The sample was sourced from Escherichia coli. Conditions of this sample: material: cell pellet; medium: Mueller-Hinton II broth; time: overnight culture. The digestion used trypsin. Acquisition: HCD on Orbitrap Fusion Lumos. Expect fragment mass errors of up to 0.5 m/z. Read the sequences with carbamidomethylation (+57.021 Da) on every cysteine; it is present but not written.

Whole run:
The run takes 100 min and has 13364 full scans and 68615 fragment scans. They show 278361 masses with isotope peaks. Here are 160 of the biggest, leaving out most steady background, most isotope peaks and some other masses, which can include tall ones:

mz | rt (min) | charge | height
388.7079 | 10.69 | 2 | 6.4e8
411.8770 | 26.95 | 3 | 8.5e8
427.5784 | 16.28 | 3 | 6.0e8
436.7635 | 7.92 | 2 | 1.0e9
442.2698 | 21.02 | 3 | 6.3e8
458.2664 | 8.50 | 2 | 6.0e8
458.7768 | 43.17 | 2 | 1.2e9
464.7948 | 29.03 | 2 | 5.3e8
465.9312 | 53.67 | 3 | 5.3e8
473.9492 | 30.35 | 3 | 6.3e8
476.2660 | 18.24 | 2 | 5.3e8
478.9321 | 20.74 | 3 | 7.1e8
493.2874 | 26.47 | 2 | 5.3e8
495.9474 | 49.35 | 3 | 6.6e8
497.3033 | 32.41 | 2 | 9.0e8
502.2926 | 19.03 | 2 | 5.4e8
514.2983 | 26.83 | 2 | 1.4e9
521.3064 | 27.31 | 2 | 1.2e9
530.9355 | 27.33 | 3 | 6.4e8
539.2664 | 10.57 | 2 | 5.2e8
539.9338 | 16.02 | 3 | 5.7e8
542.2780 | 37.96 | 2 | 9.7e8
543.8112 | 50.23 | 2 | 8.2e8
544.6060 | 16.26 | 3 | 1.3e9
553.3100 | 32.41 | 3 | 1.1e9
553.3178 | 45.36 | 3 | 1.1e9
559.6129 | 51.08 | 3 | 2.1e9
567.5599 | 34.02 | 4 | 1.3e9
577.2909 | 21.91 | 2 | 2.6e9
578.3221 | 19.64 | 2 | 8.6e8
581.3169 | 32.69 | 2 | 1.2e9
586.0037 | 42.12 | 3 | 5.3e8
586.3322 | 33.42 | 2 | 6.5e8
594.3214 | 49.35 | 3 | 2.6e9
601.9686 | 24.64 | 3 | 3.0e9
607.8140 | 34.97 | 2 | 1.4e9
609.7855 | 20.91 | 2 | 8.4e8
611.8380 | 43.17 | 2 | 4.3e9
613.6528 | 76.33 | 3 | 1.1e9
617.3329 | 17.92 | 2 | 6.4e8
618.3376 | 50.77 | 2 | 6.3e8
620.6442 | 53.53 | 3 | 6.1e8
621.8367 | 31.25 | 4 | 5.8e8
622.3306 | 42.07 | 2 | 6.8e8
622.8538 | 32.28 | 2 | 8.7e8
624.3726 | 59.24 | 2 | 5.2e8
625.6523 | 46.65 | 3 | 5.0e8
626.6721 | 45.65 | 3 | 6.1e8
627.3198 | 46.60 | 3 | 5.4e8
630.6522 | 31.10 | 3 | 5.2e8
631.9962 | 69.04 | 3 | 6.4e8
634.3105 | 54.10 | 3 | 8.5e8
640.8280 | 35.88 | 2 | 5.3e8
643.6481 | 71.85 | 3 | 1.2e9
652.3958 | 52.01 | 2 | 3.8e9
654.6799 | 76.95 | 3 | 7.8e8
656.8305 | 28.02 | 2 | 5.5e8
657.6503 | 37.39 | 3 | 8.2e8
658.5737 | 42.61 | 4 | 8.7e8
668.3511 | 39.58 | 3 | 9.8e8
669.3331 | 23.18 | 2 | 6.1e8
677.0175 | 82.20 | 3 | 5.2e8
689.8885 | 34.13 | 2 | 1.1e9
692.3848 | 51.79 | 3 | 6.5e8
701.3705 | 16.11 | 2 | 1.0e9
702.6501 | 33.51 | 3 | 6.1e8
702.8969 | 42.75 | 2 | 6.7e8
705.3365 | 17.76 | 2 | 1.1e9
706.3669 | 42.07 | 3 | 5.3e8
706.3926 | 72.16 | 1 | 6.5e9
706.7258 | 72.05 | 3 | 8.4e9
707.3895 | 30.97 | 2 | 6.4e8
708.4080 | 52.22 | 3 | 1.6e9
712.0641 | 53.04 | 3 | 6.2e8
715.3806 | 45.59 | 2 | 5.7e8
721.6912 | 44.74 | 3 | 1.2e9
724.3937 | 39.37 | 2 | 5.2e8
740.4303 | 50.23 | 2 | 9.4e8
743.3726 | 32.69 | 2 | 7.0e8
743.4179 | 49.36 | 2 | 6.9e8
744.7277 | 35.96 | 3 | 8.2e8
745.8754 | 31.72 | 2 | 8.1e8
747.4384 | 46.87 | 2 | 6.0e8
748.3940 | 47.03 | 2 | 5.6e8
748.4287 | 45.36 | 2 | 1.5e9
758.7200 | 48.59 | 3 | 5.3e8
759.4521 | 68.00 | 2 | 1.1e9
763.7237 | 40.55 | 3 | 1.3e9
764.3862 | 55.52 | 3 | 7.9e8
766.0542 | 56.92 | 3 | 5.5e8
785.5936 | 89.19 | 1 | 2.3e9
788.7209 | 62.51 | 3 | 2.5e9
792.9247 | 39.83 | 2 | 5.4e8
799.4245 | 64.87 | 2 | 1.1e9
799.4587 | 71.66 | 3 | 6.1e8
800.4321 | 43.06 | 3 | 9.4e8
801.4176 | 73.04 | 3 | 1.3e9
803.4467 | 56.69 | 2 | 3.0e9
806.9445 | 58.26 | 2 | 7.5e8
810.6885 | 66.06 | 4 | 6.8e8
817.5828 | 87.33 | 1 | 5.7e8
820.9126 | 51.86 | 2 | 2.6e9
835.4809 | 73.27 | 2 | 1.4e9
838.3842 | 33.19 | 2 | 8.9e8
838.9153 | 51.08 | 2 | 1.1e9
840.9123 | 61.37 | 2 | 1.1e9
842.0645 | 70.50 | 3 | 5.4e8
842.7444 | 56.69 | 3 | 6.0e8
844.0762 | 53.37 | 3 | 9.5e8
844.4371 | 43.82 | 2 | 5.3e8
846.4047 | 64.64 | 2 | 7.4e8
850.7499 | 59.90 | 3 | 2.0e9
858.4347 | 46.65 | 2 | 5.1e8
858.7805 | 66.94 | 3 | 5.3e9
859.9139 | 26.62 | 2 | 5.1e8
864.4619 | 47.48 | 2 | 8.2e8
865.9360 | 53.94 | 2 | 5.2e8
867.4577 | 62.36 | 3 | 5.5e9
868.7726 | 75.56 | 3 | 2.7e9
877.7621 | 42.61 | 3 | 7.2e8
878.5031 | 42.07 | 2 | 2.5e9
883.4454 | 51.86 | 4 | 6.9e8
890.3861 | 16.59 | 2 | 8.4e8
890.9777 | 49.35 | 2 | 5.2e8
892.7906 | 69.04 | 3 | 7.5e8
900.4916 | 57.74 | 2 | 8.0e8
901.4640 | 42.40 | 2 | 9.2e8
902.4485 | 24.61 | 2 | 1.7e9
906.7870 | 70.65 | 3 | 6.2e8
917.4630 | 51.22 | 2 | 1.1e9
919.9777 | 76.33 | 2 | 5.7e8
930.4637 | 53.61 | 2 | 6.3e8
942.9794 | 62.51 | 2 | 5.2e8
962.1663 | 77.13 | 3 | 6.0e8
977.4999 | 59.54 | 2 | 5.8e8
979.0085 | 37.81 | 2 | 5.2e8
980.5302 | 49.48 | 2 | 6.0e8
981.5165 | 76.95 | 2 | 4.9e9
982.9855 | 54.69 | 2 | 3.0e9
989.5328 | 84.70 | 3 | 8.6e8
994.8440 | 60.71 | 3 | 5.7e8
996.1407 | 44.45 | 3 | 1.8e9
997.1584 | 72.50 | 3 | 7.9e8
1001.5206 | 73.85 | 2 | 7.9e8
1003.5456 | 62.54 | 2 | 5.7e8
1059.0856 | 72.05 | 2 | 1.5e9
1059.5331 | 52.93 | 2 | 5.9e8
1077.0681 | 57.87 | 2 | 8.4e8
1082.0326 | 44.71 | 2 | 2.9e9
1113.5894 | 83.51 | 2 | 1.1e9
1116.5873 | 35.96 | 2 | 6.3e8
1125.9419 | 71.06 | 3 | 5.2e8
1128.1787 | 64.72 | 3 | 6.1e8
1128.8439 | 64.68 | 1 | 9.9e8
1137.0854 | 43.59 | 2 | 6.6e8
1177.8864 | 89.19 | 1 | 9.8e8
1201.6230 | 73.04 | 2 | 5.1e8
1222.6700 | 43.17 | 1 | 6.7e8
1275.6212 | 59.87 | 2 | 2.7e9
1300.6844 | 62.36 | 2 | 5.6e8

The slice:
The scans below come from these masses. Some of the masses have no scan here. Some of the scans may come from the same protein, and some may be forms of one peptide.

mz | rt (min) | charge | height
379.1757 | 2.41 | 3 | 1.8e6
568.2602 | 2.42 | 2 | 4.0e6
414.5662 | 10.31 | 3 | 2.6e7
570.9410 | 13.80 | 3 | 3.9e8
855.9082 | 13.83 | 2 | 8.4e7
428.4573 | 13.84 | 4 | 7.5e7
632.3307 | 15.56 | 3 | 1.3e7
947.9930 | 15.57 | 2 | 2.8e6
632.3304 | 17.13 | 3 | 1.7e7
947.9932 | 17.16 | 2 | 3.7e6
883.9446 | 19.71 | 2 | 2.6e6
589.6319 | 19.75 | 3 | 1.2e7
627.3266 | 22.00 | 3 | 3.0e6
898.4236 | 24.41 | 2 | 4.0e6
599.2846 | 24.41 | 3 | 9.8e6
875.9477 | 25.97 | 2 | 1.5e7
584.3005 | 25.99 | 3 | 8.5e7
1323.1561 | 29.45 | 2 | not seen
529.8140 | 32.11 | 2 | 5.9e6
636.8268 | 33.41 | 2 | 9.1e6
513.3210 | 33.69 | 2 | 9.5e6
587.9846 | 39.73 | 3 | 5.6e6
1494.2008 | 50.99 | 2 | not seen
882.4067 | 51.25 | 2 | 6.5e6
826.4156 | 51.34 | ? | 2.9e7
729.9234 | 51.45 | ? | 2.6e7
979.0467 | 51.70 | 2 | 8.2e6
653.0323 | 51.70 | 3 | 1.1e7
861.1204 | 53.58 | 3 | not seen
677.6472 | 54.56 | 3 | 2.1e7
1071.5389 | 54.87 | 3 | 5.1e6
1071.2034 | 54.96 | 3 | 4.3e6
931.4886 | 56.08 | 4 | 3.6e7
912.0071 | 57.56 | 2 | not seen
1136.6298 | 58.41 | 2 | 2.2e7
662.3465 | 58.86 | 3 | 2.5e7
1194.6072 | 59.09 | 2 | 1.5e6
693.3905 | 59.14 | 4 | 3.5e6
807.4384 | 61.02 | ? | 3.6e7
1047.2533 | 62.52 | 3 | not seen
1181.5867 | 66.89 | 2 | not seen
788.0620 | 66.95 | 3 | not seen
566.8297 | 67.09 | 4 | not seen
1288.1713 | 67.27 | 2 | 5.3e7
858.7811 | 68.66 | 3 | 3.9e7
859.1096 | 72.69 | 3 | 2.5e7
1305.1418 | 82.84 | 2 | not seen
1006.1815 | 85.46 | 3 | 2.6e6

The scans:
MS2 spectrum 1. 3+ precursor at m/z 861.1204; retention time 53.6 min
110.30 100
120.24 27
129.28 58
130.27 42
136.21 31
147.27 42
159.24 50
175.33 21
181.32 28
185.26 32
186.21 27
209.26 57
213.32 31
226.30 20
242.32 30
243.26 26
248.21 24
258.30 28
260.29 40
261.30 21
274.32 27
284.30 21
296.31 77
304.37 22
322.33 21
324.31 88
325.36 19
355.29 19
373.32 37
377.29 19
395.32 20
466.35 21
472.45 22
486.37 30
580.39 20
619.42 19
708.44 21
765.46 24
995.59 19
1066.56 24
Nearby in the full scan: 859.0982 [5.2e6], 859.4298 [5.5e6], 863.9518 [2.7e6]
Ion assignments: H immonium at 110.30, F immonium at 120.24, y1-H2O at 129.28, y1 at 147.27, W immonium at 159.24, y2-H2O at 242.32, y2 at 260.29, a2 at 296.31, b2 at 324.31, y3 at 373.32, b3-H2O at 377.29, b3 at 395.32, b4 at 466.35, y4 at 472.45, b5 at 580.39, y5 at 619.42, b6 at 708.44, b7 at 765.46, b9 at 1066.56
Proposed sequence: HWAANQGWDLNKDGQIQFVLLK (prob. 0.90)
From: D-galactose/methyl-galactoside binding periplasmic protein MglB (mglB, P0AEE5)

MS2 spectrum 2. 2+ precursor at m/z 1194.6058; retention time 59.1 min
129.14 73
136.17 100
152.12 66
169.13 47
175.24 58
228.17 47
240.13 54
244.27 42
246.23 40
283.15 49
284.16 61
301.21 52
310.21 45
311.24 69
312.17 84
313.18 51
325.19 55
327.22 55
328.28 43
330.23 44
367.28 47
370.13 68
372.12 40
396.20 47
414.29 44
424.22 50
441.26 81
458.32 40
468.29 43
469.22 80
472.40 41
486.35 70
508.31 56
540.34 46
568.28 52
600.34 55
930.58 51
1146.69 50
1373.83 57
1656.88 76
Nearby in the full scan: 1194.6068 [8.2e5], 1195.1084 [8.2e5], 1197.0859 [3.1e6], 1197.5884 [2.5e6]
Ion assignments: y1 at 175.24, y2-H2O at 228.17, y2 at 246.23, b4-H2O at 312.17, b4 at 330.23, b5-NH3 at 370.13, a6 at 458.32, b6-H2O at 468.29, b6-NH3 at 469.22, y4 at 472.40, b6 at 486.35, b7-NH3 at 568.28, y5 at 600.34, y8 at 930.58, y10 at 1146.69, y12 at 1373.83, y15 at 1656.88
Proposed sequence: GNSAGVVFPADNLSEAQMQLIAR (prob. 0.90)
From: Uncharacterized isomerase YddE (yddE, P58292)

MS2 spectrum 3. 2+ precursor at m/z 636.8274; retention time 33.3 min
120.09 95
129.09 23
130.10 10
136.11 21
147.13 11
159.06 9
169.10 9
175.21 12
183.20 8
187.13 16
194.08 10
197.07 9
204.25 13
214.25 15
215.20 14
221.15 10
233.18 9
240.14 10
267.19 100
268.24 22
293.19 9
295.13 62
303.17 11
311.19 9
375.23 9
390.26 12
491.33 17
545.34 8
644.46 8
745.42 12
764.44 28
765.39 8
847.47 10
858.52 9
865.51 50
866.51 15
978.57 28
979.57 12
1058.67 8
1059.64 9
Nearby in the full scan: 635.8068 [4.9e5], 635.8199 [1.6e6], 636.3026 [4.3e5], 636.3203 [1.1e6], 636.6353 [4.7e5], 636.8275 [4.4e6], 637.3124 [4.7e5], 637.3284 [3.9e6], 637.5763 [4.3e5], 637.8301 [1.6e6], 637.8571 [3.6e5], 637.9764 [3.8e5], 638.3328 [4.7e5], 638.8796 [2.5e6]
Ion assignments: y1-H2O at 129.09, y1 at 147.13, y2-NH3 at 187.13, y2 at 204.25, a2 at 267.19, b2 at 295.13, y3 at 303.17, y4 or b3-H2O at 390.26, y5 or b4-H2O at 491.33, y8 at 764.44, y8 isotope at 765.39, y9-H2O at 847.47, y9 at 865.51, y9 isotope at 866.51, y10 at 978.57, y10 isotope at 979.57
Proposed sequence: FFITGTDTSVGK (prob. 0.99)
From: ATP-dependent dethiobiotin synthetase BioD 2 (bioD2, P0A6F0)

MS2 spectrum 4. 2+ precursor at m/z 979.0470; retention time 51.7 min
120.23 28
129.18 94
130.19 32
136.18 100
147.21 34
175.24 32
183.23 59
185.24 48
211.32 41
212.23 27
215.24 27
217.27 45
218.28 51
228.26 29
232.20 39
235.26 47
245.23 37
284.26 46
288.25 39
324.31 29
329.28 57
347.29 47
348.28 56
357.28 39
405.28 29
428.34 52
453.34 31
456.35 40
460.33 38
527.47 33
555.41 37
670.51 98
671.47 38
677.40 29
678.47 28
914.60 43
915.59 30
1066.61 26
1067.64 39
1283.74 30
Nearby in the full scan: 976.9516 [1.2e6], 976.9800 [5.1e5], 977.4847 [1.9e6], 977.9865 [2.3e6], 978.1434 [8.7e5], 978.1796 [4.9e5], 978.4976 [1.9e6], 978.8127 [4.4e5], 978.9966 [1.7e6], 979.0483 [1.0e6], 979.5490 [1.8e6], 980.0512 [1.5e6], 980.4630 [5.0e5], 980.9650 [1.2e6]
Ion assignments: F immonium at 120.23, y1-H2O at 129.18, y1 at 147.21, y2 at 218.28, a3 at 329.28, y3 at 347.29, b3 at 357.28, a4 at 428.34, b4 at 456.35, y4 at 460.33, b5 at 555.41, y6 at 670.51, y6 isotope at 671.47, y8 at 914.60, y8 isotope at 915.59, y11-H2O at 1283.74
Proposed sequence: KLDVVTQVCPFPLIEAK (prob. 0.99)
From: Putative sulfur carrier protein TsuB (tsuB, P33014)

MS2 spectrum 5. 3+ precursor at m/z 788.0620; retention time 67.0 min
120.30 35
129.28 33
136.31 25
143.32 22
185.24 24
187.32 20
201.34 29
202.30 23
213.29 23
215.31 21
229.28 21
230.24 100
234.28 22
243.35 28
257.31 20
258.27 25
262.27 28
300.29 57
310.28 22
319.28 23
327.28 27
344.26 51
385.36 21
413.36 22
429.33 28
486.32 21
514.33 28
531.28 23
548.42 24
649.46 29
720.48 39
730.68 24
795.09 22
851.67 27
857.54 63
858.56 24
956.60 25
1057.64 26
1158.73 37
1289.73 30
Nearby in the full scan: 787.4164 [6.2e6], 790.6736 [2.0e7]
Ion assignments: F immonium at 120.30, y1-H2O at 129.28, b2 at 230.24, y2-H2O at 257.31, y2-NH3 at 258.27, b3-NH3 at 327.28, b3 at 344.26, y4-H2O or y8^2 at 429.33, b5-NH3 or y5-NH3 at 531.28, y5 at 548.42, y6 at 649.46, y7 at 720.48, y14^2 at 730.68, y15^2 at 795.09, y16^2 at 851.67, y8 at 857.54, y8 isotope at 858.56, y9 at 956.60, y10 at 1057.64, y11 at 1158.73, y12 at 1289.73
Proposed sequence: NDNFGIIEGLMTTVHATTATQK (prob. 0.99)
From: Glyceraldehyde-3-phosphate dehydrogenase A (gapA, P0A9B4)

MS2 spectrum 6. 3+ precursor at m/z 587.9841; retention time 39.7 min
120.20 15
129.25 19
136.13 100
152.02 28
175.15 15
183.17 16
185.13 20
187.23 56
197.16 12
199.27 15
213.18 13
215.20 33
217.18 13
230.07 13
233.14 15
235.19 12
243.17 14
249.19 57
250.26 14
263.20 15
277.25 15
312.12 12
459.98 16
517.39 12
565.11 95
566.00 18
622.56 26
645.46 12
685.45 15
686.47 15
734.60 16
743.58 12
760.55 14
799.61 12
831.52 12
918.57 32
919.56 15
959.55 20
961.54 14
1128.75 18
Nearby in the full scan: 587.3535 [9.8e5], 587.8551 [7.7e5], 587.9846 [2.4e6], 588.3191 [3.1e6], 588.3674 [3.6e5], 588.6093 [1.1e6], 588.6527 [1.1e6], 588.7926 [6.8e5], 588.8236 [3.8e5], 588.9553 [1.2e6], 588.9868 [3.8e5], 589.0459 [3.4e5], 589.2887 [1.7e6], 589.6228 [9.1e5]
Ion assignments: Y immonium at 136.13, y1 at 175.15, a2 at 249.19, b2 at 277.25, y8^2 at 459.98, y4 at 517.39, y10^2 at 565.11, y11^2 at 622.56, y5 at 645.46, y13-H2O^2 at 734.60, y13^2 at 743.58, y6 at 760.55, y7 at 831.52, y8 at 918.57, y8 isotope at 919.56, y10 at 1128.75
Proposed sequence: YLEIDPLSADKTQLR (prob. 0.99)
From: Elongation factor P--(R)-beta-lysine ligase (epmA, P0A8N9)

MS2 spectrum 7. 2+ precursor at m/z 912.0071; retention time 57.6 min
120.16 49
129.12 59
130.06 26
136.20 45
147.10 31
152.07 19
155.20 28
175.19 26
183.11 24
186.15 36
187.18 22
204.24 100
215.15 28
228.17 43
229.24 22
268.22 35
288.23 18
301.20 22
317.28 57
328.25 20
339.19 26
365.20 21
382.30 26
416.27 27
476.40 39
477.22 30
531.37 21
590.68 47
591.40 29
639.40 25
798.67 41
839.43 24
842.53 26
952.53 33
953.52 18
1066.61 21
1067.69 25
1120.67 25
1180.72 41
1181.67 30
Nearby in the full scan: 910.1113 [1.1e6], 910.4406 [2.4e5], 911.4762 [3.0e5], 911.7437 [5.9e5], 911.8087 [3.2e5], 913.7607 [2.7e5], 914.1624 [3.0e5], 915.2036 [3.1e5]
Ion assignments: y1-H2O at 129.12, Y immonium at 136.20, y1 at 147.10, y2-H2O at 186.15, y2 at 204.24, b2 at 228.17, y3 at 317.28, b4-NH3 at 365.20, b4 at 382.30, y4 at 416.27, y5 at 531.37, b11^2 at 590.68, y15^2 at 798.67, b10 at 1066.61, y10 at 1120.67
Proposed sequence: INPGLAHYAEIIDVLGK (prob. 0.99)
From: ATP-dependent dethiobiotin synthetase BioD 2 (bioD2, P0A6F0)

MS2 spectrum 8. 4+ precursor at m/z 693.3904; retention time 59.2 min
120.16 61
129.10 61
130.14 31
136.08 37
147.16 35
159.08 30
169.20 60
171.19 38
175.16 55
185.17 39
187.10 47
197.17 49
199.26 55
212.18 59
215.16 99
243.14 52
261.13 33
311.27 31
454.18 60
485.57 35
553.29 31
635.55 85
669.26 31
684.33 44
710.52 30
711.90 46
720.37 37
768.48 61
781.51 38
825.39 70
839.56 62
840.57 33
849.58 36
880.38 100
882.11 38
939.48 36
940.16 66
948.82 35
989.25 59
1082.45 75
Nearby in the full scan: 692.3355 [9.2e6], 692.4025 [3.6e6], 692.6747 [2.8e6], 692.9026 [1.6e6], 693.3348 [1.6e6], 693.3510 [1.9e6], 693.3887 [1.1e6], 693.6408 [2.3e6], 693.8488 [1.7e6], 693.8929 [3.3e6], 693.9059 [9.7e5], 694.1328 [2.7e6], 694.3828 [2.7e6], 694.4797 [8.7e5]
Ion assignments: y1-H2O at 129.10, Y immonium at 136.08, y1 at 147.16, a2 at 169.20, b2 at 197.17, y6 at 781.51, y14^2 or y22^3 at 825.39, y15^2 at 882.11, y16^2 at 939.48, y17^2 at 989.25, y19^2 at 1082.45
Proposed sequence: VPTPNVSVVDLTVRLEKAATYEQIK (prob. 0.90)
From: Glyceraldehyde-3-phosphate dehydrogenase A (gapA, P0A9B4)

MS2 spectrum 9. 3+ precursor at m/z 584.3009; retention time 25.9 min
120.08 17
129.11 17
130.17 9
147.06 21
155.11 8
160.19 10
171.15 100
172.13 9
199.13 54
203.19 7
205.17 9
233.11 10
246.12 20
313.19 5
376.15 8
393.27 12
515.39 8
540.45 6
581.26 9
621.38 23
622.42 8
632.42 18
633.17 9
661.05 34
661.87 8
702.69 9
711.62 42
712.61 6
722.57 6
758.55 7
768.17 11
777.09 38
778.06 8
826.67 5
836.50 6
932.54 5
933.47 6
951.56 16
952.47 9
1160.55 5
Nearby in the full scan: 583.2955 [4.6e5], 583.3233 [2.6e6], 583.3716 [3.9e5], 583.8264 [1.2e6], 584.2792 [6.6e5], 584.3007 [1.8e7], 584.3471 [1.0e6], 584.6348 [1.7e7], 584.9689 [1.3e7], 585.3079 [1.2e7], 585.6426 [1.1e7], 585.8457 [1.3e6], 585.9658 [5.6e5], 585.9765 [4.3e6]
Ion assignments: F immonium at 120.08, y1-H2O at 129.11, y1 at 147.06, a2 at 171.15, b2 at 199.13, y2 at 246.12, b3-NH3 at 313.19, y3-NH3 at 376.15, y3 at 393.27, b10^2 at 515.39, y9^2 at 540.45, y5 at 621.38, y5 isotope at 622.42, y11^2 at 632.42, y12^2 at 661.05, y13^2 at 711.62, y6 at 722.57, y14^2 at 777.09, y15^2 at 826.67, y7 at 836.50, y8-H2O at 933.47, y8 at 951.56, y8 isotope at 952.47
Proposed sequence: VVMTGPSKDNTPMFVK (prob. 0.99)
From: Glyceraldehyde-3-phosphate dehydrogenase A (gapA, P0A9B4)

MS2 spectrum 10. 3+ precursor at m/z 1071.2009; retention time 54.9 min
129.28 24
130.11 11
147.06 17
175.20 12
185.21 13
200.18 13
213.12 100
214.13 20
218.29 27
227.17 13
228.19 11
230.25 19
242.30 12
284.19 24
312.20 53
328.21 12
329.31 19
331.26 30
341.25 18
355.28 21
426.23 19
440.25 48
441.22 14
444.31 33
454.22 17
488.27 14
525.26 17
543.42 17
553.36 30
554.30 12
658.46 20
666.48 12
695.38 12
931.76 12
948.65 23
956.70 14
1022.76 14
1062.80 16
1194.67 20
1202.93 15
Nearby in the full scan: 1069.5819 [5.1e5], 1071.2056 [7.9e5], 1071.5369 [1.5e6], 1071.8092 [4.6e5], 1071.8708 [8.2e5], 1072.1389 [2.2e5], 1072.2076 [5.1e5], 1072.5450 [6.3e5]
Ion assignments: y1 at 147.06, y2-H2O at 200.18, y2 at 218.29, y3 at 331.26, b4 at 355.28, a5 at 426.23, y4 at 444.31, b5 at 454.22, y5 at 543.42, y6 at 658.46, b7 at 695.38, y18^2 at 1022.76, y21^2 at 1202.93
Proposed sequence: AAPDVQLLMNDSQNDQSKQNDQIDVLLAK (prob. 0.90)
From: D-galactose/methyl-galactoside binding periplasmic protein MglB (mglB, P0AEE5)

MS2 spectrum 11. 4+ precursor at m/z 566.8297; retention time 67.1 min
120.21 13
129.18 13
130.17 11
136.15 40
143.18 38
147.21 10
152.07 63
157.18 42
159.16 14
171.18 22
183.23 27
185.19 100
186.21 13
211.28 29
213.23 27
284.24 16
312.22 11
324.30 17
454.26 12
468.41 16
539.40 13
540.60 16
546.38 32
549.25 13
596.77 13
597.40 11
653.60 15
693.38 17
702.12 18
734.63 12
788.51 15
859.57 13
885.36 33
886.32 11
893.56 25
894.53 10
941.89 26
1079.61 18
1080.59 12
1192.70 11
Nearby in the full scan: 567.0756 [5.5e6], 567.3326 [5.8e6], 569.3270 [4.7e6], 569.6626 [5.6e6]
Ion assignments: y1-H2O at 129.18, y1 at 147.21, W immonium at 159.16, a2 at 185.19, b2 at 213.23, b3 at 284.24, y13^2 at 734.63, y7 at 788.51, y8 at 859.57, y16^2 at 885.36, y17^2 at 941.89
Proposed sequence: VLAVIGMLHDKDIAGTLAWLK (prob. 0.90)
From: Dihydrofolate synthase/folylpolyglutamate synthase (folC, P08192)

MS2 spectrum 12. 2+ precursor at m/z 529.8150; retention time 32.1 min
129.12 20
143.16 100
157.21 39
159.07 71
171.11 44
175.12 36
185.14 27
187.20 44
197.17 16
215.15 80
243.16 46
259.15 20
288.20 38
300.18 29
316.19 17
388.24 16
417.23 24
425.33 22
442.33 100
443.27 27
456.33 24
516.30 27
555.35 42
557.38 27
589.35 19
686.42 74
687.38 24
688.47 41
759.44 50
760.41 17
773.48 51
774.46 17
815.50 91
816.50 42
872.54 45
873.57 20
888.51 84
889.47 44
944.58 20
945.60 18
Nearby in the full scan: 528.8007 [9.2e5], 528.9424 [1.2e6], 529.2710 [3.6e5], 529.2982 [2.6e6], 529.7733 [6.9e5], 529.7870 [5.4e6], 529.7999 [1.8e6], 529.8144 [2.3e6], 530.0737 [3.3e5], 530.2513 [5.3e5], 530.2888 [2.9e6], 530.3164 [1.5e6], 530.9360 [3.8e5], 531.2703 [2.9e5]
Ion assignments: a2 at 159.07, b2 at 187.20, b3 at 300.18, y4-H2O at 456.33, a6 at 557.38, y5 at 589.35, y6 at 688.47, y7 at 759.44, y7 isotope at 760.41, y8 at 872.54, y8 isotope at 873.57
Proposed sequence: SVLAVDRVTV (prob. 0.90)
From: ATP-dependent dethiobiotin synthetase BioD 2 (bioD2, P0A6F0)

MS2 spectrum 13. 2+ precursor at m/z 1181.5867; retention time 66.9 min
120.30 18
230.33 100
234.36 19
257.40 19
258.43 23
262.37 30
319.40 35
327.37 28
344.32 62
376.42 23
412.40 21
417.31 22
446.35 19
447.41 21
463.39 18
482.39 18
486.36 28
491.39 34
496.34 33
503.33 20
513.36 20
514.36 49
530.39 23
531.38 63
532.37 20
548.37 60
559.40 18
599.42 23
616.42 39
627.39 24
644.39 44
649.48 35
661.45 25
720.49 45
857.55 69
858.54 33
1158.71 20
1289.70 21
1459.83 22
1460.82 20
Same neutral mass as scan 5, at another charge and at about the same time. The peaks in common include scan 5's b2, b3, y6, y7, y8, y11 and y12.
Ion assignments: F immonium at 120.30, b2 at 230.33, y2-H2O at 257.40, y2-NH3 at 258.43, b3-NH3 at 327.37, b3 at 344.32, y3 at 376.42, y4 at 447.41, a4 at 463.39, b4 at 491.39, b5-H2O or y5-H2O at 530.39, b5-NH3 or y5-NH3 at 531.38, b5 or y5 at 548.37, b6-NH3 at 644.39, y6 at 649.48, b6 at 661.45, y7 at 720.49, y8 at 857.55, y8 isotope at 858.54, y11 at 1158.71, y12 at 1289.70, y14 at 1459.83, y14 isotope at 1460.82
Proposed sequence: NDNFGIIEGLMTTVHATTATQK (prob. 0.99)
From: Glyceraldehyde-3-phosphate dehydrogenase A (gapA, P0A9B4)

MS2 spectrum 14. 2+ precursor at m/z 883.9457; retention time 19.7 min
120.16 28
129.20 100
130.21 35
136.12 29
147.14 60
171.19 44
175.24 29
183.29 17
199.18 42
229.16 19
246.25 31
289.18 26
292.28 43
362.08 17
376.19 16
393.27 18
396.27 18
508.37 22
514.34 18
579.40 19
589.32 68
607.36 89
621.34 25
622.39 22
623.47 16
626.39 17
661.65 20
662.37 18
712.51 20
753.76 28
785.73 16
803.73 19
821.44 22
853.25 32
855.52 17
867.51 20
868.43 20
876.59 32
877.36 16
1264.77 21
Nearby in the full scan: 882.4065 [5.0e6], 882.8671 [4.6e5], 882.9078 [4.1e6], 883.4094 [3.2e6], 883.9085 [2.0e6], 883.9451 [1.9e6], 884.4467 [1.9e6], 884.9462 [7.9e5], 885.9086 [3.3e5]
Relative to scan 9, the neutral mass is about 16.00 Da heavier. Recurring here: that scan's b2, y1, y2, y3 and y5.
Ion assignments: F immonium at 120.16, y1-H2O at 129.20, y1 at 147.14, a2 at 171.19, b2 at 199.18, y2-NH3 at 229.16, y2 at 246.25, y3-NH3 at 376.19, y3 at 393.27, y5 at 621.34
Proposed sequence: VVM[Oxidation]TGPSKDNTPMFVK (prob. 0.90)
From: Glyceraldehyde-3-phosphate dehydrogenase A (gapA, P0A9B4)

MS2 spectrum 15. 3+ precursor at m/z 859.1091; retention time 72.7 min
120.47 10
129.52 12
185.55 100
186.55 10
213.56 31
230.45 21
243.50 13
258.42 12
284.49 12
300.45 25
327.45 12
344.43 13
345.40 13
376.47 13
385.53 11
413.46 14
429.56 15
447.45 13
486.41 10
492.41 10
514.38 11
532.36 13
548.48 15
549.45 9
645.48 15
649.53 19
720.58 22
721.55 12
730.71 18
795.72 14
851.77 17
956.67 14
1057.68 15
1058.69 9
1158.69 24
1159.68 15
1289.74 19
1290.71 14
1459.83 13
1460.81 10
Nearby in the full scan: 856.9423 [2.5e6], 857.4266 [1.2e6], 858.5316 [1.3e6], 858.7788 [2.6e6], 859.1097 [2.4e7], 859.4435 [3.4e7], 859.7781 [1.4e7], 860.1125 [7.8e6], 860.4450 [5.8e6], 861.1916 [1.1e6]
Ion assignments: a2 at 185.55, b2 at 213.56, b3 at 327.45, y3 at 376.47, y8^2 at 429.56, y4 at 447.45, y5 at 548.48, y12^2 at 645.48, y6 at 649.53, y7 at 720.58, y7 isotope at 721.55, y14^2 at 730.71, y16^2 at 851.77, y9 at 956.67, y10 at 1057.68, y10 isotope at 1058.69, y11 at 1158.69, y11 isotope at 1159.68, y12 at 1289.74, y12 isotope at 1290.71, y14 at 1459.83, y14 isotope at 1460.81
Proposed sequence: VINDN[Deamidated]FGIIEGLMTTVHATTATQK (prob. 0.45) or VIN[Deamidated]DNFGIIEGLMTTVHATTATQK (prob. 0.20) or VINDNFGIIEGLMTTVHATTATQK at M+1 (prob. 0.15) or another sequence or form (prob. 0.20)
From: Glyceraldehyde-3-phosphate dehydrogenase A (gapA, P0A9B4)

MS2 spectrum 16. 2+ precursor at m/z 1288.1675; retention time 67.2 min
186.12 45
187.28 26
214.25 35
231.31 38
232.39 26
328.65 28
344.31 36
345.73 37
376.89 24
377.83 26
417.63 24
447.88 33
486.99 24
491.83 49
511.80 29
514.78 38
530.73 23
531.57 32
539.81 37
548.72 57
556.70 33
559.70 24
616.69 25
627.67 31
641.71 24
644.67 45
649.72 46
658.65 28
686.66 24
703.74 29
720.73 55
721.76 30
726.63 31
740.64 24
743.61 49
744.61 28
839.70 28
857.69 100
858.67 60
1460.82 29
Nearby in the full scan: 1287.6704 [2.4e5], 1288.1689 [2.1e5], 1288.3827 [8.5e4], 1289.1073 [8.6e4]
Ion assignments: y5-H2O at 530.73, y5 at 548.72, b5 at 556.70, y6 at 649.72, b6-NH3 at 686.66, b6 at 703.74, y7 at 720.73, y7 isotope at 721.76, b7-NH3 at 743.61, b7-NH3 isotope at 744.61, y8-H2O at 839.70, y8 at 857.69, y8 isotope at 858.67
Proposed sequence: VINDNFGIIEGLMTTVHATTATQK at M+1 (prob. 0.45) or another sequence or form (prob. 0.55)
From: Glyceraldehyde-3-phosphate dehydrogenase A (gapA, P0A9B4), if the peptide is right

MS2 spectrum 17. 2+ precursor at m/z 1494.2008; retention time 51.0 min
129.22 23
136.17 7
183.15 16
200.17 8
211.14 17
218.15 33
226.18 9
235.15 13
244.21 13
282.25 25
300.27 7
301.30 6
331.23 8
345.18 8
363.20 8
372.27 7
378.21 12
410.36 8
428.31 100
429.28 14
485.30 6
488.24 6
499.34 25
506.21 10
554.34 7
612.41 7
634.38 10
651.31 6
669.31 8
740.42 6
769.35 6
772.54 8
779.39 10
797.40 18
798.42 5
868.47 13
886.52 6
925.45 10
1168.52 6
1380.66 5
Ion assignments: b2 or y1-H2O at 129.22, Y immonium at 136.17, y2-H2O at 200.17, y2 at 218.15, b3-H2O at 226.18, b3 at 244.21, y3 at 331.23, a4 at 363.20, y4-H2O at 410.36, y4 at 428.31, y4 isotope at 429.28, b5-H2O at 488.24, y5 at 499.34, b5 at 506.21, y6 at 612.41, b6 at 634.38, a7 at 769.35, y7 at 772.54, b7-H2O at 779.39, b7 at 797.40, b7 isotope at 798.42, b8 at 868.47, y8 at 886.52, b9 at 925.45, b11 at 1168.52, b13 at 1380.66
Proposed sequence: GAN[Deamidated]FDKYAGQDIVSNASCTTNCLAPLAK (prob. 0.95)
From: Glyceraldehyde-3-phosphate dehydrogenase A (gapA, P0A9B4)

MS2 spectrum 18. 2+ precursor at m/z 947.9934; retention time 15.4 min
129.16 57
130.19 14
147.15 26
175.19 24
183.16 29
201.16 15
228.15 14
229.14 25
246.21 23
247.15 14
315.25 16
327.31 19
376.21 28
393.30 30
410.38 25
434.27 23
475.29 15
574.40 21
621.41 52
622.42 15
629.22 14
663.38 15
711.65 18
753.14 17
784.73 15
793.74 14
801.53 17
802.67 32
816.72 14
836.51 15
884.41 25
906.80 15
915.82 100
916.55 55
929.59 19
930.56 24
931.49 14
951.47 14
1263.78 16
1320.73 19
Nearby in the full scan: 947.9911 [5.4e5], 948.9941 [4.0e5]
Compared with scan 14, the neutral mass is about 128.10 Da heavier. Shared peaks include scan 14's y1, y2, y3 and y5. Moved by the same mass: scan 14's b2 to 327.31 (b3 here).
Ion assignments: y1-H2O at 129.16, y1 at 147.15, b2 at 228.15, y2-NH3 at 229.14, y2 at 246.21, b3 at 327.31, y3-NH3 at 376.21, y3 at 393.30, y5 at 621.41, y5 isotope at 622.42, y13^2 at 711.65, y7 at 836.51, a9 at 916.55, y8 at 951.47, y11 at 1263.78, y12 at 1320.73
Proposed sequence: KVVM[Oxidation]TGPSKDNTPMFVK (prob. 0.99)
From: Glyceraldehyde-3-phosphate dehydrogenase A (gapA, P0A9B4)

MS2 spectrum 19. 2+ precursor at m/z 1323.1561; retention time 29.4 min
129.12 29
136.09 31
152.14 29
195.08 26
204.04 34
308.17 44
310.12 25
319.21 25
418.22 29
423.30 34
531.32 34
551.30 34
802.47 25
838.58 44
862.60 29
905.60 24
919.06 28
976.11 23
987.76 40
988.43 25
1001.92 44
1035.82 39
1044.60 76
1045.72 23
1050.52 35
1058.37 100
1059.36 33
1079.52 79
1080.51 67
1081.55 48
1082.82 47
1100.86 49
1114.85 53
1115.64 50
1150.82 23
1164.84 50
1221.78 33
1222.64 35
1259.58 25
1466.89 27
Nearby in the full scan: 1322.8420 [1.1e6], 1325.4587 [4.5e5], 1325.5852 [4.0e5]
Ion assignments: y1-H2O at 129.12, y2 at 204.04, y3 at 319.21, y4 at 418.22, y5 at 531.32, y8 at 838.58, b9 at 1079.52, b9 isotope at 1080.51, b20^2 at 1114.85, b22^2 at 1221.78
Proposed sequence: YDSTHGRFDGTVEVKDGHLIVN[Deamidated]GK (prob. 0.90)
From: Glyceraldehyde-3-phosphate dehydrogenase A (gapA, P0A9B4)

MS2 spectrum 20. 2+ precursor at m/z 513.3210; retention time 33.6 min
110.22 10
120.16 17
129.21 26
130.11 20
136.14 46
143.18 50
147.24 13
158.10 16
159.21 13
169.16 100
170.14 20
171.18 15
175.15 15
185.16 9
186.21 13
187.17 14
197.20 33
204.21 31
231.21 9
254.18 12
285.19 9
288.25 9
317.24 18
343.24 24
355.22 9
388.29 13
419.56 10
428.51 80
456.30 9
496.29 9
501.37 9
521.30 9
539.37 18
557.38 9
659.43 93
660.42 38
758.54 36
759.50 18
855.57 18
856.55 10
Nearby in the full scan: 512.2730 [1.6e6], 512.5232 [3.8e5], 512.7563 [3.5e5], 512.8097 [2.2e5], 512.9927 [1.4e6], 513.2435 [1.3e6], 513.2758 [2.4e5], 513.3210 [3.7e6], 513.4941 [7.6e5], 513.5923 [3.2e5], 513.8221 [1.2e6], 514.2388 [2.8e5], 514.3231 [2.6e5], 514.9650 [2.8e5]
Ion assignments: y1-H2O at 129.21, a2 at 143.18, y1 at 147.24, b2 at 171.18, y2-H2O at 186.21, y2-NH3 at 187.17, y2 at 204.21, y3 at 317.24, y4 at 388.29, y9^2 at 428.51, y5 at 501.37, y7 at 659.43, y7 isotope at 660.42, y8 at 758.54, y8 isotope at 759.50, y9 at 855.57, y9 isotope at 856.55
Proposed sequence: GIPVGTLAIGK (prob. 0.99)
From: N5-carboxyaminoimidazole ribonucleotide mutase (purE, P0AG19)

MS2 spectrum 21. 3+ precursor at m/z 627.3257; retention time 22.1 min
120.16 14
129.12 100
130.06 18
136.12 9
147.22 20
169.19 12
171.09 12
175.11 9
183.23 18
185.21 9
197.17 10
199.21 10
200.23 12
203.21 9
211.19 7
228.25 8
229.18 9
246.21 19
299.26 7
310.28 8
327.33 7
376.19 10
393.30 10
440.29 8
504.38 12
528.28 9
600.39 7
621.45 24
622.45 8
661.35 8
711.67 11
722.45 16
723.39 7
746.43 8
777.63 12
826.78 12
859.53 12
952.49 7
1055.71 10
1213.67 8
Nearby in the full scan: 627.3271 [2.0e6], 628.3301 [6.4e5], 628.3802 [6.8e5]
Relative to scan 18, the neutral mass is about 15.02 Da lighter. The peaks in common include that scan's b2, b3, y1, y2 and y3.
Ion assignments: F immonium at 120.16, y1-H2O at 129.12, y1 at 147.22, y3^2 at 197.17, a2 at 200.23, b2-NH3 at 211.19, b2 at 228.25, y2-NH3 at 229.18, y2 at 246.21, a3 at 299.26, b3-NH3 or b9^3 at 310.28, b3 at 327.33, y3-NH3 at 376.19, y3 at 393.30, b4-H2O at 440.29, y12^2 at 661.35, y6 at 722.45, y6 isotope at 723.39, y14^2 at 777.63, y15^2 at 826.78, y8 at 952.49
Proposed sequence: KVVMTGPSKDN[Deamidated]TPMFVK (prob. 0.95)
From: Glyceraldehyde-3-phosphate dehydrogenase A (gapA, P0A9B4)

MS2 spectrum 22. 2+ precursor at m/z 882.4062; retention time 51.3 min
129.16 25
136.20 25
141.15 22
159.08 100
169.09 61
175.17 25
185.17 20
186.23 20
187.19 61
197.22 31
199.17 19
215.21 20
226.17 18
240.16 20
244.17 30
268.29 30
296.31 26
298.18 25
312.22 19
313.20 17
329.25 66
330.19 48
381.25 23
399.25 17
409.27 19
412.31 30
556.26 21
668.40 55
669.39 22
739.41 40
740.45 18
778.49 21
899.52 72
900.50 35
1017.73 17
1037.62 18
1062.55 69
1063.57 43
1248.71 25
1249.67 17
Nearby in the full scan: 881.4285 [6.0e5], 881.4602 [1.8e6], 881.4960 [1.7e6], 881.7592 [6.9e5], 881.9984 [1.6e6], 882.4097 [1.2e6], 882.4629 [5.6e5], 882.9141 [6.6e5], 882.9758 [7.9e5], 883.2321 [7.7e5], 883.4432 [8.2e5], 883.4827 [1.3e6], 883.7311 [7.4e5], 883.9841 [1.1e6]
Ion assignments: Y immonium at 136.20, b2-H2O at 169.09, y1 at 175.17, b2 at 187.19, b3-H2O at 268.29, y3-NH3 at 312.22, y3 at 329.25, y6 at 668.40, y6 isotope at 669.39, y7 at 739.41, y7 isotope at 740.45, y8 at 899.52, y8 isotope at 900.50, y9 at 1062.55, y9 isotope at 1063.57, y10 at 1248.71, y10 isotope at 1249.67
Proposed sequence: SVVDDWYCAPLEGPR (prob. 0.99)
From: Dihydrofolate synthase/folylpolyglutamate synthase (folC, P08192)

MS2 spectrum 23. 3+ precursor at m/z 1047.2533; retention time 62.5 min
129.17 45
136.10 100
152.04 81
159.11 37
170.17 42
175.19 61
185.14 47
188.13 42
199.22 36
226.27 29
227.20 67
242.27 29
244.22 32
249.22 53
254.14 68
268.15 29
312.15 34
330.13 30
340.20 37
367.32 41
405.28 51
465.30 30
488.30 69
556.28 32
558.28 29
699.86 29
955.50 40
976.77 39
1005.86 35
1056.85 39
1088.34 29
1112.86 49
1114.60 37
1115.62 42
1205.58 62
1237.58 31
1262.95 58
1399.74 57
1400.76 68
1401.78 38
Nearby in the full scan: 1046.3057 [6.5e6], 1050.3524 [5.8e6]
Ion assignments: no assignments
Proposed sequence: no reliable match

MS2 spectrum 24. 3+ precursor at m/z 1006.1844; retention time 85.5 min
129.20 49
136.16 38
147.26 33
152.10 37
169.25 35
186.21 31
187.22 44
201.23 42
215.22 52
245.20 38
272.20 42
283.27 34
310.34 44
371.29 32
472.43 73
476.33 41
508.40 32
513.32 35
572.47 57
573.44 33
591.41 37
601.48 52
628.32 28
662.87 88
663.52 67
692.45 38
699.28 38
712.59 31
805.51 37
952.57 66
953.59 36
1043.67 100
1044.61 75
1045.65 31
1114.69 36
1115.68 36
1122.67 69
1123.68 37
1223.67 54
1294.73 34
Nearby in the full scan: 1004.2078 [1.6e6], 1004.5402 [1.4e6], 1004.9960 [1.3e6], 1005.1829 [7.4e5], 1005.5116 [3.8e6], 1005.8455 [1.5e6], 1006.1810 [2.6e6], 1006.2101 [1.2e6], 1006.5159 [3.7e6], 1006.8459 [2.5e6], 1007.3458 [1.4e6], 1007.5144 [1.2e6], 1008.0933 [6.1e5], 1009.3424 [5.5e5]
Ion assignments: b2 at 169.25, b3 at 283.27, y4 at 476.33, y5 at 591.41, b12^2 at 662.87, y6 at 692.45, b13^2 or y13^2 at 712.59, y7 at 805.51, y8 at 952.57, y8 isotope at 953.59, y10 at 1122.67, y10 isotope at 1123.68, y11 at 1223.67, y12 at 1294.73
Proposed sequence: PANLKWDEVGVDVVAEATGLFLTDETAR (prob. 0.90)
From: Glyceraldehyde-3-phosphate dehydrogenase A (gapA, P0A9B4)

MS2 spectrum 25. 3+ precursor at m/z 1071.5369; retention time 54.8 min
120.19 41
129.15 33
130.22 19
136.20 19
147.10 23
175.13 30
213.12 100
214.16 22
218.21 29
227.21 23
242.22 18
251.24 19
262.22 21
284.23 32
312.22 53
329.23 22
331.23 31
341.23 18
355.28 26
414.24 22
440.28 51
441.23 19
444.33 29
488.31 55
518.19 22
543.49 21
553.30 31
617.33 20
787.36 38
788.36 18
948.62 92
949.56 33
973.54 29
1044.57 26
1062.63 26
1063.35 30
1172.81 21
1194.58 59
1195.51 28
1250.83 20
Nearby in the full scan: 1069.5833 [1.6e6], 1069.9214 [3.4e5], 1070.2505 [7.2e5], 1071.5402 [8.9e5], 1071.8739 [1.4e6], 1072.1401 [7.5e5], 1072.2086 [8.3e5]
Ion assignments: y1-H2O at 129.15, y1 at 147.10, y2 at 218.21, y3 at 331.23, b4 at 355.28, y4 at 444.33, y5 at 543.49
Proposed sequence: AAPDVQLLMNDSQNDQSKQNDQIDVLLAK at M+1 (prob. 0.75) or another sequence or form (prob. 0.25)
From: D-galactose/methyl-galactoside binding periplasmic protein MglB (mglB, P0AEE5), if the peptide is right

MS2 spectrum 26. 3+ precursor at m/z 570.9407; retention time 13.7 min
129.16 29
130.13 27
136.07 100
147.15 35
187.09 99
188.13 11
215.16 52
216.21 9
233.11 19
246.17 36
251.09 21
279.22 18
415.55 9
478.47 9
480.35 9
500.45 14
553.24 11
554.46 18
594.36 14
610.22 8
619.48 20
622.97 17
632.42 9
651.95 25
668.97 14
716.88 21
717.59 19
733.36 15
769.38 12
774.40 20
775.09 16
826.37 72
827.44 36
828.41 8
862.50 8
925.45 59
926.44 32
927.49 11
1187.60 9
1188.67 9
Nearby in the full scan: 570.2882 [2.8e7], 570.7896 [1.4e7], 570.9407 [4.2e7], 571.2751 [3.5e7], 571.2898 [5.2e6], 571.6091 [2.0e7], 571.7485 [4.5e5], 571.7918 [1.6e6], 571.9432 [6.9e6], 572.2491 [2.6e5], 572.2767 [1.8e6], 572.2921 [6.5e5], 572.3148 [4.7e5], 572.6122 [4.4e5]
Ion assignments: y1-H2O at 129.16, Y immonium at 136.07, y1 at 147.15, y2 at 246.17, a2 at 251.09, b2 at 279.22, y13^3 at 478.47, y10^2 at 554.46, b11-H2O^2 at 610.22, b11^2 at 619.48, y11^2 at 622.97, y6 at 632.42, b12^2 at 668.97, y13^2 at 716.88, b13^2 at 733.36
Proposed sequence: YDSTHGRFDGTVEVK (prob. 0.99)
From: Glyceraldehyde-3-phosphate dehydrogenase A (gapA, P0A9B4)

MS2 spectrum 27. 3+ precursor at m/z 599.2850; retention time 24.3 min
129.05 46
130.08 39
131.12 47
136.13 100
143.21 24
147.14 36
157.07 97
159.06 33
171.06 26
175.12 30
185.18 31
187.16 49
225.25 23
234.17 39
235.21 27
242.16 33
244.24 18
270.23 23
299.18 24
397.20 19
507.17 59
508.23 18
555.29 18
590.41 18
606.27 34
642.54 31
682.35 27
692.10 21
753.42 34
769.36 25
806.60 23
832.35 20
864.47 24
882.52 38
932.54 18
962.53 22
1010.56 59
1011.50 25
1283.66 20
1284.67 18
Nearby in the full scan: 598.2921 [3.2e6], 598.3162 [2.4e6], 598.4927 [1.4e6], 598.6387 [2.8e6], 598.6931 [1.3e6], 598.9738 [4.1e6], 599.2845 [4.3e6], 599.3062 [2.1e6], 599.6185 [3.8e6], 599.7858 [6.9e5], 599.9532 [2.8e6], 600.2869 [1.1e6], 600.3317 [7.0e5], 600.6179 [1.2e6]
Ion assignments: y1-H2O at 129.05, Y immonium at 136.13, y1 at 147.14, a2 at 157.07, y3^2 at 175.12, b2 at 185.18, y2 at 234.17, b7^2 at 397.20, y5 at 507.17, y5 isotope at 508.23, y6 at 606.27, y7 at 769.36, y14^2 at 806.60, b8 at 864.47, y8 at 932.54
Proposed sequence: ALDSYDKAYYVGTDSK (prob. 0.99)
From: D-galactose/methyl-galactoside binding periplasmic protein MglB (mglB, P0AEE5)

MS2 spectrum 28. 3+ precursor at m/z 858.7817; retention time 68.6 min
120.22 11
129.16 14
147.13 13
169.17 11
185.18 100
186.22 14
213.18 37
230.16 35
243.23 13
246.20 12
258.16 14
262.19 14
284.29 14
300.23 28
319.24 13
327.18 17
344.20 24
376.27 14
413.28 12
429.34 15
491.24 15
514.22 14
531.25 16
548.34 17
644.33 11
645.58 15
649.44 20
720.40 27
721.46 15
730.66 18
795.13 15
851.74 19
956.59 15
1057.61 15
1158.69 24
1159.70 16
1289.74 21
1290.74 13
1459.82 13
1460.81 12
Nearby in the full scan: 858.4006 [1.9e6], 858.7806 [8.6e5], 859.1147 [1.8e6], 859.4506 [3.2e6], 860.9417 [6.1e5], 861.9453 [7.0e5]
Relative to scan 5, this peptide measures about 212.16 Da heavier. Recurring here: scan 5's y7, y9, y10, y11, y12, y14^2, y15^2 and y16^2.
Ion assignments: F immonium at 120.22, y1-H2O at 129.16, y1 at 147.13, a2 at 185.18, b2 at 213.18, y2-NH3 at 258.16, b3 at 327.18, y3 at 376.27, y8^2 or y4-H2O at 429.34, y5-NH3 at 531.25, y5 at 548.34, y12^2 at 645.58, y6 at 649.44, y7 at 720.40, y7 isotope at 721.46, y14^2 at 730.66, y15^2 at 795.13, y16^2 at 851.74, y9 at 956.59, y10 at 1057.61, y11 at 1158.69, y11 isotope at 1159.70, y12 at 1289.74, y12 isotope at 1290.74, y14 at 1459.82, y14 isotope at 1460.81
Proposed sequence: VINDNFGIIEGLMTTVHATTATQK (prob. 0.99)
From: Glyceraldehyde-3-phosphate dehydrogenase A (gapA, P0A9B4)

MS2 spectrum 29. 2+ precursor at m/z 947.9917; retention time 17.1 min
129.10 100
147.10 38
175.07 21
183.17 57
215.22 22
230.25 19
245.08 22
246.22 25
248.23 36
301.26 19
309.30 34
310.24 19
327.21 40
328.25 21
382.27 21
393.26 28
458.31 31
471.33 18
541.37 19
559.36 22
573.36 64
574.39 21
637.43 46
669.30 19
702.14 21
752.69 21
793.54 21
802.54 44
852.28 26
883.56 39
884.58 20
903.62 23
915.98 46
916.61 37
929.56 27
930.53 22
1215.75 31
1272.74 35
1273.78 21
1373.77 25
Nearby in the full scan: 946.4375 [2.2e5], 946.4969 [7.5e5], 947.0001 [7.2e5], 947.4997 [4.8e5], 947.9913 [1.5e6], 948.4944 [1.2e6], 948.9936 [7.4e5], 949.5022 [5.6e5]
The same precursor as scan 18, but 2 min later. A modification may sit on another residue here, which would move the fragments between the two sites. Shared peaks include that scan's b3, y1, y2 and y3.
Ion assignments: y1-H2O at 129.10, y1 at 147.10, y2 at 246.22, b3-H2O at 309.30, b3 at 327.21, y3 at 393.26, b4 at 458.31, b5-H2O at 541.37, b5 at 559.36, y5 at 637.43, y12^2 or b13-H2O^2 at 669.30, y7 at 852.28
Proposed sequence: KVVMTGPSKDNTPM[Oxidation]FVK (prob. 0.99)
From: Glyceraldehyde-3-phosphate dehydrogenase A (gapA, P0A9B4)

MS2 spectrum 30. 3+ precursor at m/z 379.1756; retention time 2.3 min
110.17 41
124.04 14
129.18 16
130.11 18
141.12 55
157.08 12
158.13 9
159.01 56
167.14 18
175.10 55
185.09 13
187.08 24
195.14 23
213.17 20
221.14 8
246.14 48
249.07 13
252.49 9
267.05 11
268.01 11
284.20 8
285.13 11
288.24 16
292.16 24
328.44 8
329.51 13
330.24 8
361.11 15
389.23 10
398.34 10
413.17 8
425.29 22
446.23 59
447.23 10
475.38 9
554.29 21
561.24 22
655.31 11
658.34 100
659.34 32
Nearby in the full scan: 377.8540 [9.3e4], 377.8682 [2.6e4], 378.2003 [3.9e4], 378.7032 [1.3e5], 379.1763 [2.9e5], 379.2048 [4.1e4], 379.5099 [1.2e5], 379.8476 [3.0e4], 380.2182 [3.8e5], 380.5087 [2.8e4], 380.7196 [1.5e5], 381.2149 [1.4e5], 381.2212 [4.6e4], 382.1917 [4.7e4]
Ion assignments: H immonium at 110.17, y1-H2O at 157.08, a2 at 159.01, y1 at 175.10, b2 at 187.08, y2 at 246.14, b3 at 284.20, y8^3 at 285.13, b6^2 at 288.24, y6^2 at 329.51, y7^2 at 398.34, y4 at 446.23, y4 isotope at 447.23, y9^2 at 475.38, y5 at 561.24, y6 at 658.34, y6 isotope at 659.34
Proposed sequence: GEPGHPDAEAR (prob. 0.99)
From: D-galactose/methyl-galactoside binding periplasmic protein MglB (mglB, P0AEE5)

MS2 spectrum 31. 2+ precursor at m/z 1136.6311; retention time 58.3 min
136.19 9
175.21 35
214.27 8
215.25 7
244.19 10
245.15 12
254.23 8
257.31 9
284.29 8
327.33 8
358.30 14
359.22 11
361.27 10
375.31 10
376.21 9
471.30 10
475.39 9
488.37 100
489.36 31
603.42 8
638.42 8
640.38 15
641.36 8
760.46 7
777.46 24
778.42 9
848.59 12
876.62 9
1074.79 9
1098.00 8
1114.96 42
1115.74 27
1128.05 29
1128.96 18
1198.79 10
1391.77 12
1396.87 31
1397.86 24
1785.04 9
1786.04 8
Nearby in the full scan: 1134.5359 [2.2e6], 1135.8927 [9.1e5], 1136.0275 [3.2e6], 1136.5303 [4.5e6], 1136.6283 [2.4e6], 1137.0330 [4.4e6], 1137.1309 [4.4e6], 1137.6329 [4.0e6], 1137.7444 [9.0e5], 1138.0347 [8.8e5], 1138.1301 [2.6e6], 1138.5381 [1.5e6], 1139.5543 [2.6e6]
Ion assignments: y1 at 175.21, b2 at 215.25, a3 at 244.19, b3-H2O at 254.23, y2-NH3 at 257.31, y3-NH3 at 358.30, y3 at 375.31, y4-NH3 at 471.30, y4 at 488.37, y4 isotope at 489.36, y5 at 603.42, b7-NH3 at 760.46, b7 at 777.46, b7 isotope at 778.42, a8 at 848.59, b8 at 876.62, b10 at 1074.79, y11 at 1198.79, y13 at 1396.87, y13 isotope at 1397.86, b17 at 1785.04, b17 isotope at 1786.04
Proposed sequence: LTGMAFRVPTPNVSVVDLTVR (prob. 0.90)
From: Glyceraldehyde-3-phosphate dehydrogenase A (gapA, P0A9B4)

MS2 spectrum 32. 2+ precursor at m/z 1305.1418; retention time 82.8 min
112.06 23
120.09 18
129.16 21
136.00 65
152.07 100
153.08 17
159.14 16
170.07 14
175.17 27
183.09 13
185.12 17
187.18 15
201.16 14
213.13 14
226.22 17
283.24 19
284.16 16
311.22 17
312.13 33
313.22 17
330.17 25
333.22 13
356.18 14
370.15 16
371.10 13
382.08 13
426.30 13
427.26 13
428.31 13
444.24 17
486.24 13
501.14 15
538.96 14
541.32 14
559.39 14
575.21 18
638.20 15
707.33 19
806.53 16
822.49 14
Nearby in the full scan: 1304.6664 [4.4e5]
Ion assignments: no assignments
Proposed sequence: no confident match

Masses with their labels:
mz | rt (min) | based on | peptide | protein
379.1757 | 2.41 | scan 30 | GEPGHPDAEAR | mglB
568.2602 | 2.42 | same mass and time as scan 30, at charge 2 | GEPGHPDAEAR | mglB
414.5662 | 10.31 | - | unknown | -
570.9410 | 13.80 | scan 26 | YDSTHGRFDGTVEVK | gapA
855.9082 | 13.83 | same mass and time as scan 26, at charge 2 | YDSTHGRFDGTVEVK | gapA
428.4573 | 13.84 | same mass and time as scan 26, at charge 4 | YDSTHGRFDGTVEVK | gapA
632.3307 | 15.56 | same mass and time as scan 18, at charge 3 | KVVM[Oxidation]TGPSKDNTPMFVK | gapA
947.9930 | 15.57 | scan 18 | KVVM[Oxidation]TGPSKDNTPMFVK | gapA
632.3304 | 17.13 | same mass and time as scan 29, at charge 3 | KVVMTGPSKDNTPM[Oxidation]FVK | gapA
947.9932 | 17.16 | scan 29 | KVVMTGPSKDNTPM[Oxidation]FVK | gapA
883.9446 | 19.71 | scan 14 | VVM[Oxidation]TGPSKDNTPMFVK | gapA
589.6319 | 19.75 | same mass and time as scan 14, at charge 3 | VVM[Oxidation]TGPSKDNTPMFVK | gapA
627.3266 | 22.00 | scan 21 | KVVMTGPSKDN[Deamidated]TPMFVK | gapA
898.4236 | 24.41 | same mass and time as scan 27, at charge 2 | ALDSYDKAYYVGTDSK | mglB
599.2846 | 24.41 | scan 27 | ALDSYDKAYYVGTDSK | mglB
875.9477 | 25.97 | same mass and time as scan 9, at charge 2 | VVMTGPSKDNTPMFVK | gapA
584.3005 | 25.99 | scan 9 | VVMTGPSKDNTPMFVK | gapA
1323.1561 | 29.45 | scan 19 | YDSTHGRFDGTVEVKDGHLIVN[Deamidated]GK | gapA
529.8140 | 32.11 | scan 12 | SVLAVDRVTV | bioD2
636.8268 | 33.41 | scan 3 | FFITGTDTSVGK | bioD2
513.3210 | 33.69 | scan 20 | GIPVGTLAIGK | purE
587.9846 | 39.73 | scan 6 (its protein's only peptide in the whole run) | YLEIDPLSADKTQLR | epmA (rests on one peptide)
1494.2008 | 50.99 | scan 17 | GAN[Deamidated]FDKYAGQDIVSNASCTTNCLAPLAK | gapA
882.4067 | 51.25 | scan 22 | SVVDDWYCAPLEGPR | folC
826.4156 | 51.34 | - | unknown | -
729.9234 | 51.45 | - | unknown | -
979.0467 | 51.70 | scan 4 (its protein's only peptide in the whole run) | KLDVVTQVCPFPLIEAK | tsuB (rests on one peptide)
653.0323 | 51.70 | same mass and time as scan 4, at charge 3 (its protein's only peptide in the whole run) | KLDVVTQVCPFPLIEAK | tsuB (rests on one peptide)
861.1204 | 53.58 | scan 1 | HWAANQGWDLNKDGQIQFVLLK | mglB
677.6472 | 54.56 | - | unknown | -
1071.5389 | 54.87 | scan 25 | AAPDVQLLMNDSQNDQSKQNDQIDVLLAK at M+1 (uncertain) | mglB, if the peptide is right
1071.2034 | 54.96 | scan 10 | AAPDVQLLMNDSQNDQSKQNDQIDVLLAK | mglB
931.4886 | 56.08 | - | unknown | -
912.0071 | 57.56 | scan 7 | INPGLAHYAEIIDVLGK | bioD2
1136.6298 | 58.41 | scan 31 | LTGMAFRVPTPNVSVVDLTVR | gapA
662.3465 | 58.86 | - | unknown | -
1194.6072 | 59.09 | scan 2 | GNSAGVVFPADNLSEAQMQLIAR | yddE
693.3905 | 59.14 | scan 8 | VPTPNVSVVDLTVRLEKAATYEQIK | gapA
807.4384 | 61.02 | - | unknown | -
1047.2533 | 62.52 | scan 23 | unknown | -
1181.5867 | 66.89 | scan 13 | NDNFGIIEGLMTTVHATTATQK | gapA
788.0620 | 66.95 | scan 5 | NDNFGIIEGLMTTVHATTATQK | gapA
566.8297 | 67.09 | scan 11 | VLAVIGMLHDKDIAGTLAWLK | folC
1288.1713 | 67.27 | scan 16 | VINDNFGIIEGLMTTVHATTATQK at M+1 (only a guess) | gapA, if the peptide is right
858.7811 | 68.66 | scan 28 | VINDNFGIIEGLMTTVHATTATQK | gapA
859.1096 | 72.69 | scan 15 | VINDN[Deamidated]FGIIEGLMTTVHATTATQK (modification uncertain) | gapA
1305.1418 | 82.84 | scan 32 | unknown | -
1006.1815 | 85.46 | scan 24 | PANLKWDEVGVDVVAEATGLFLTDETAR | gapA

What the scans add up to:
- Scans 1, 10, 27 and 30: 4 peptides of D-galactose/methyl-galactoside binding periplasmic protein MglB (mglB, P0AEE5). These scans cover residues 53-81, 121-136 and 149-181 of its 332 residues. Scan 25 may belong here too.
- Scans 3, 7 and 12: 3 peptides of ATP-dependent dethiobiotin synthetase BioD 2 (bioD2, P0A6F0). These scans cover residues 5-16, 174-190 and 222-231 of its 231 residues.
- Scans 5, 8, 9, 13, 14, 15, 17, 18, 19, 21, 24, 26, 28, 29 and 31: 10 peptides of Glyceraldehyde-3-phosphate dehydrogenase A (gapA, P0A9B4). These scans cover residues 47-70, 80-107, 116-184 and 226-257 of its 331 residues. Scan 16 may belong here too.
- Scans 11 and 22: 2 peptides of Dihydrofolate synthase/folylpolyglutamate synthase (folC, P08192). These scans cover residues 326-361 of its 422 residues.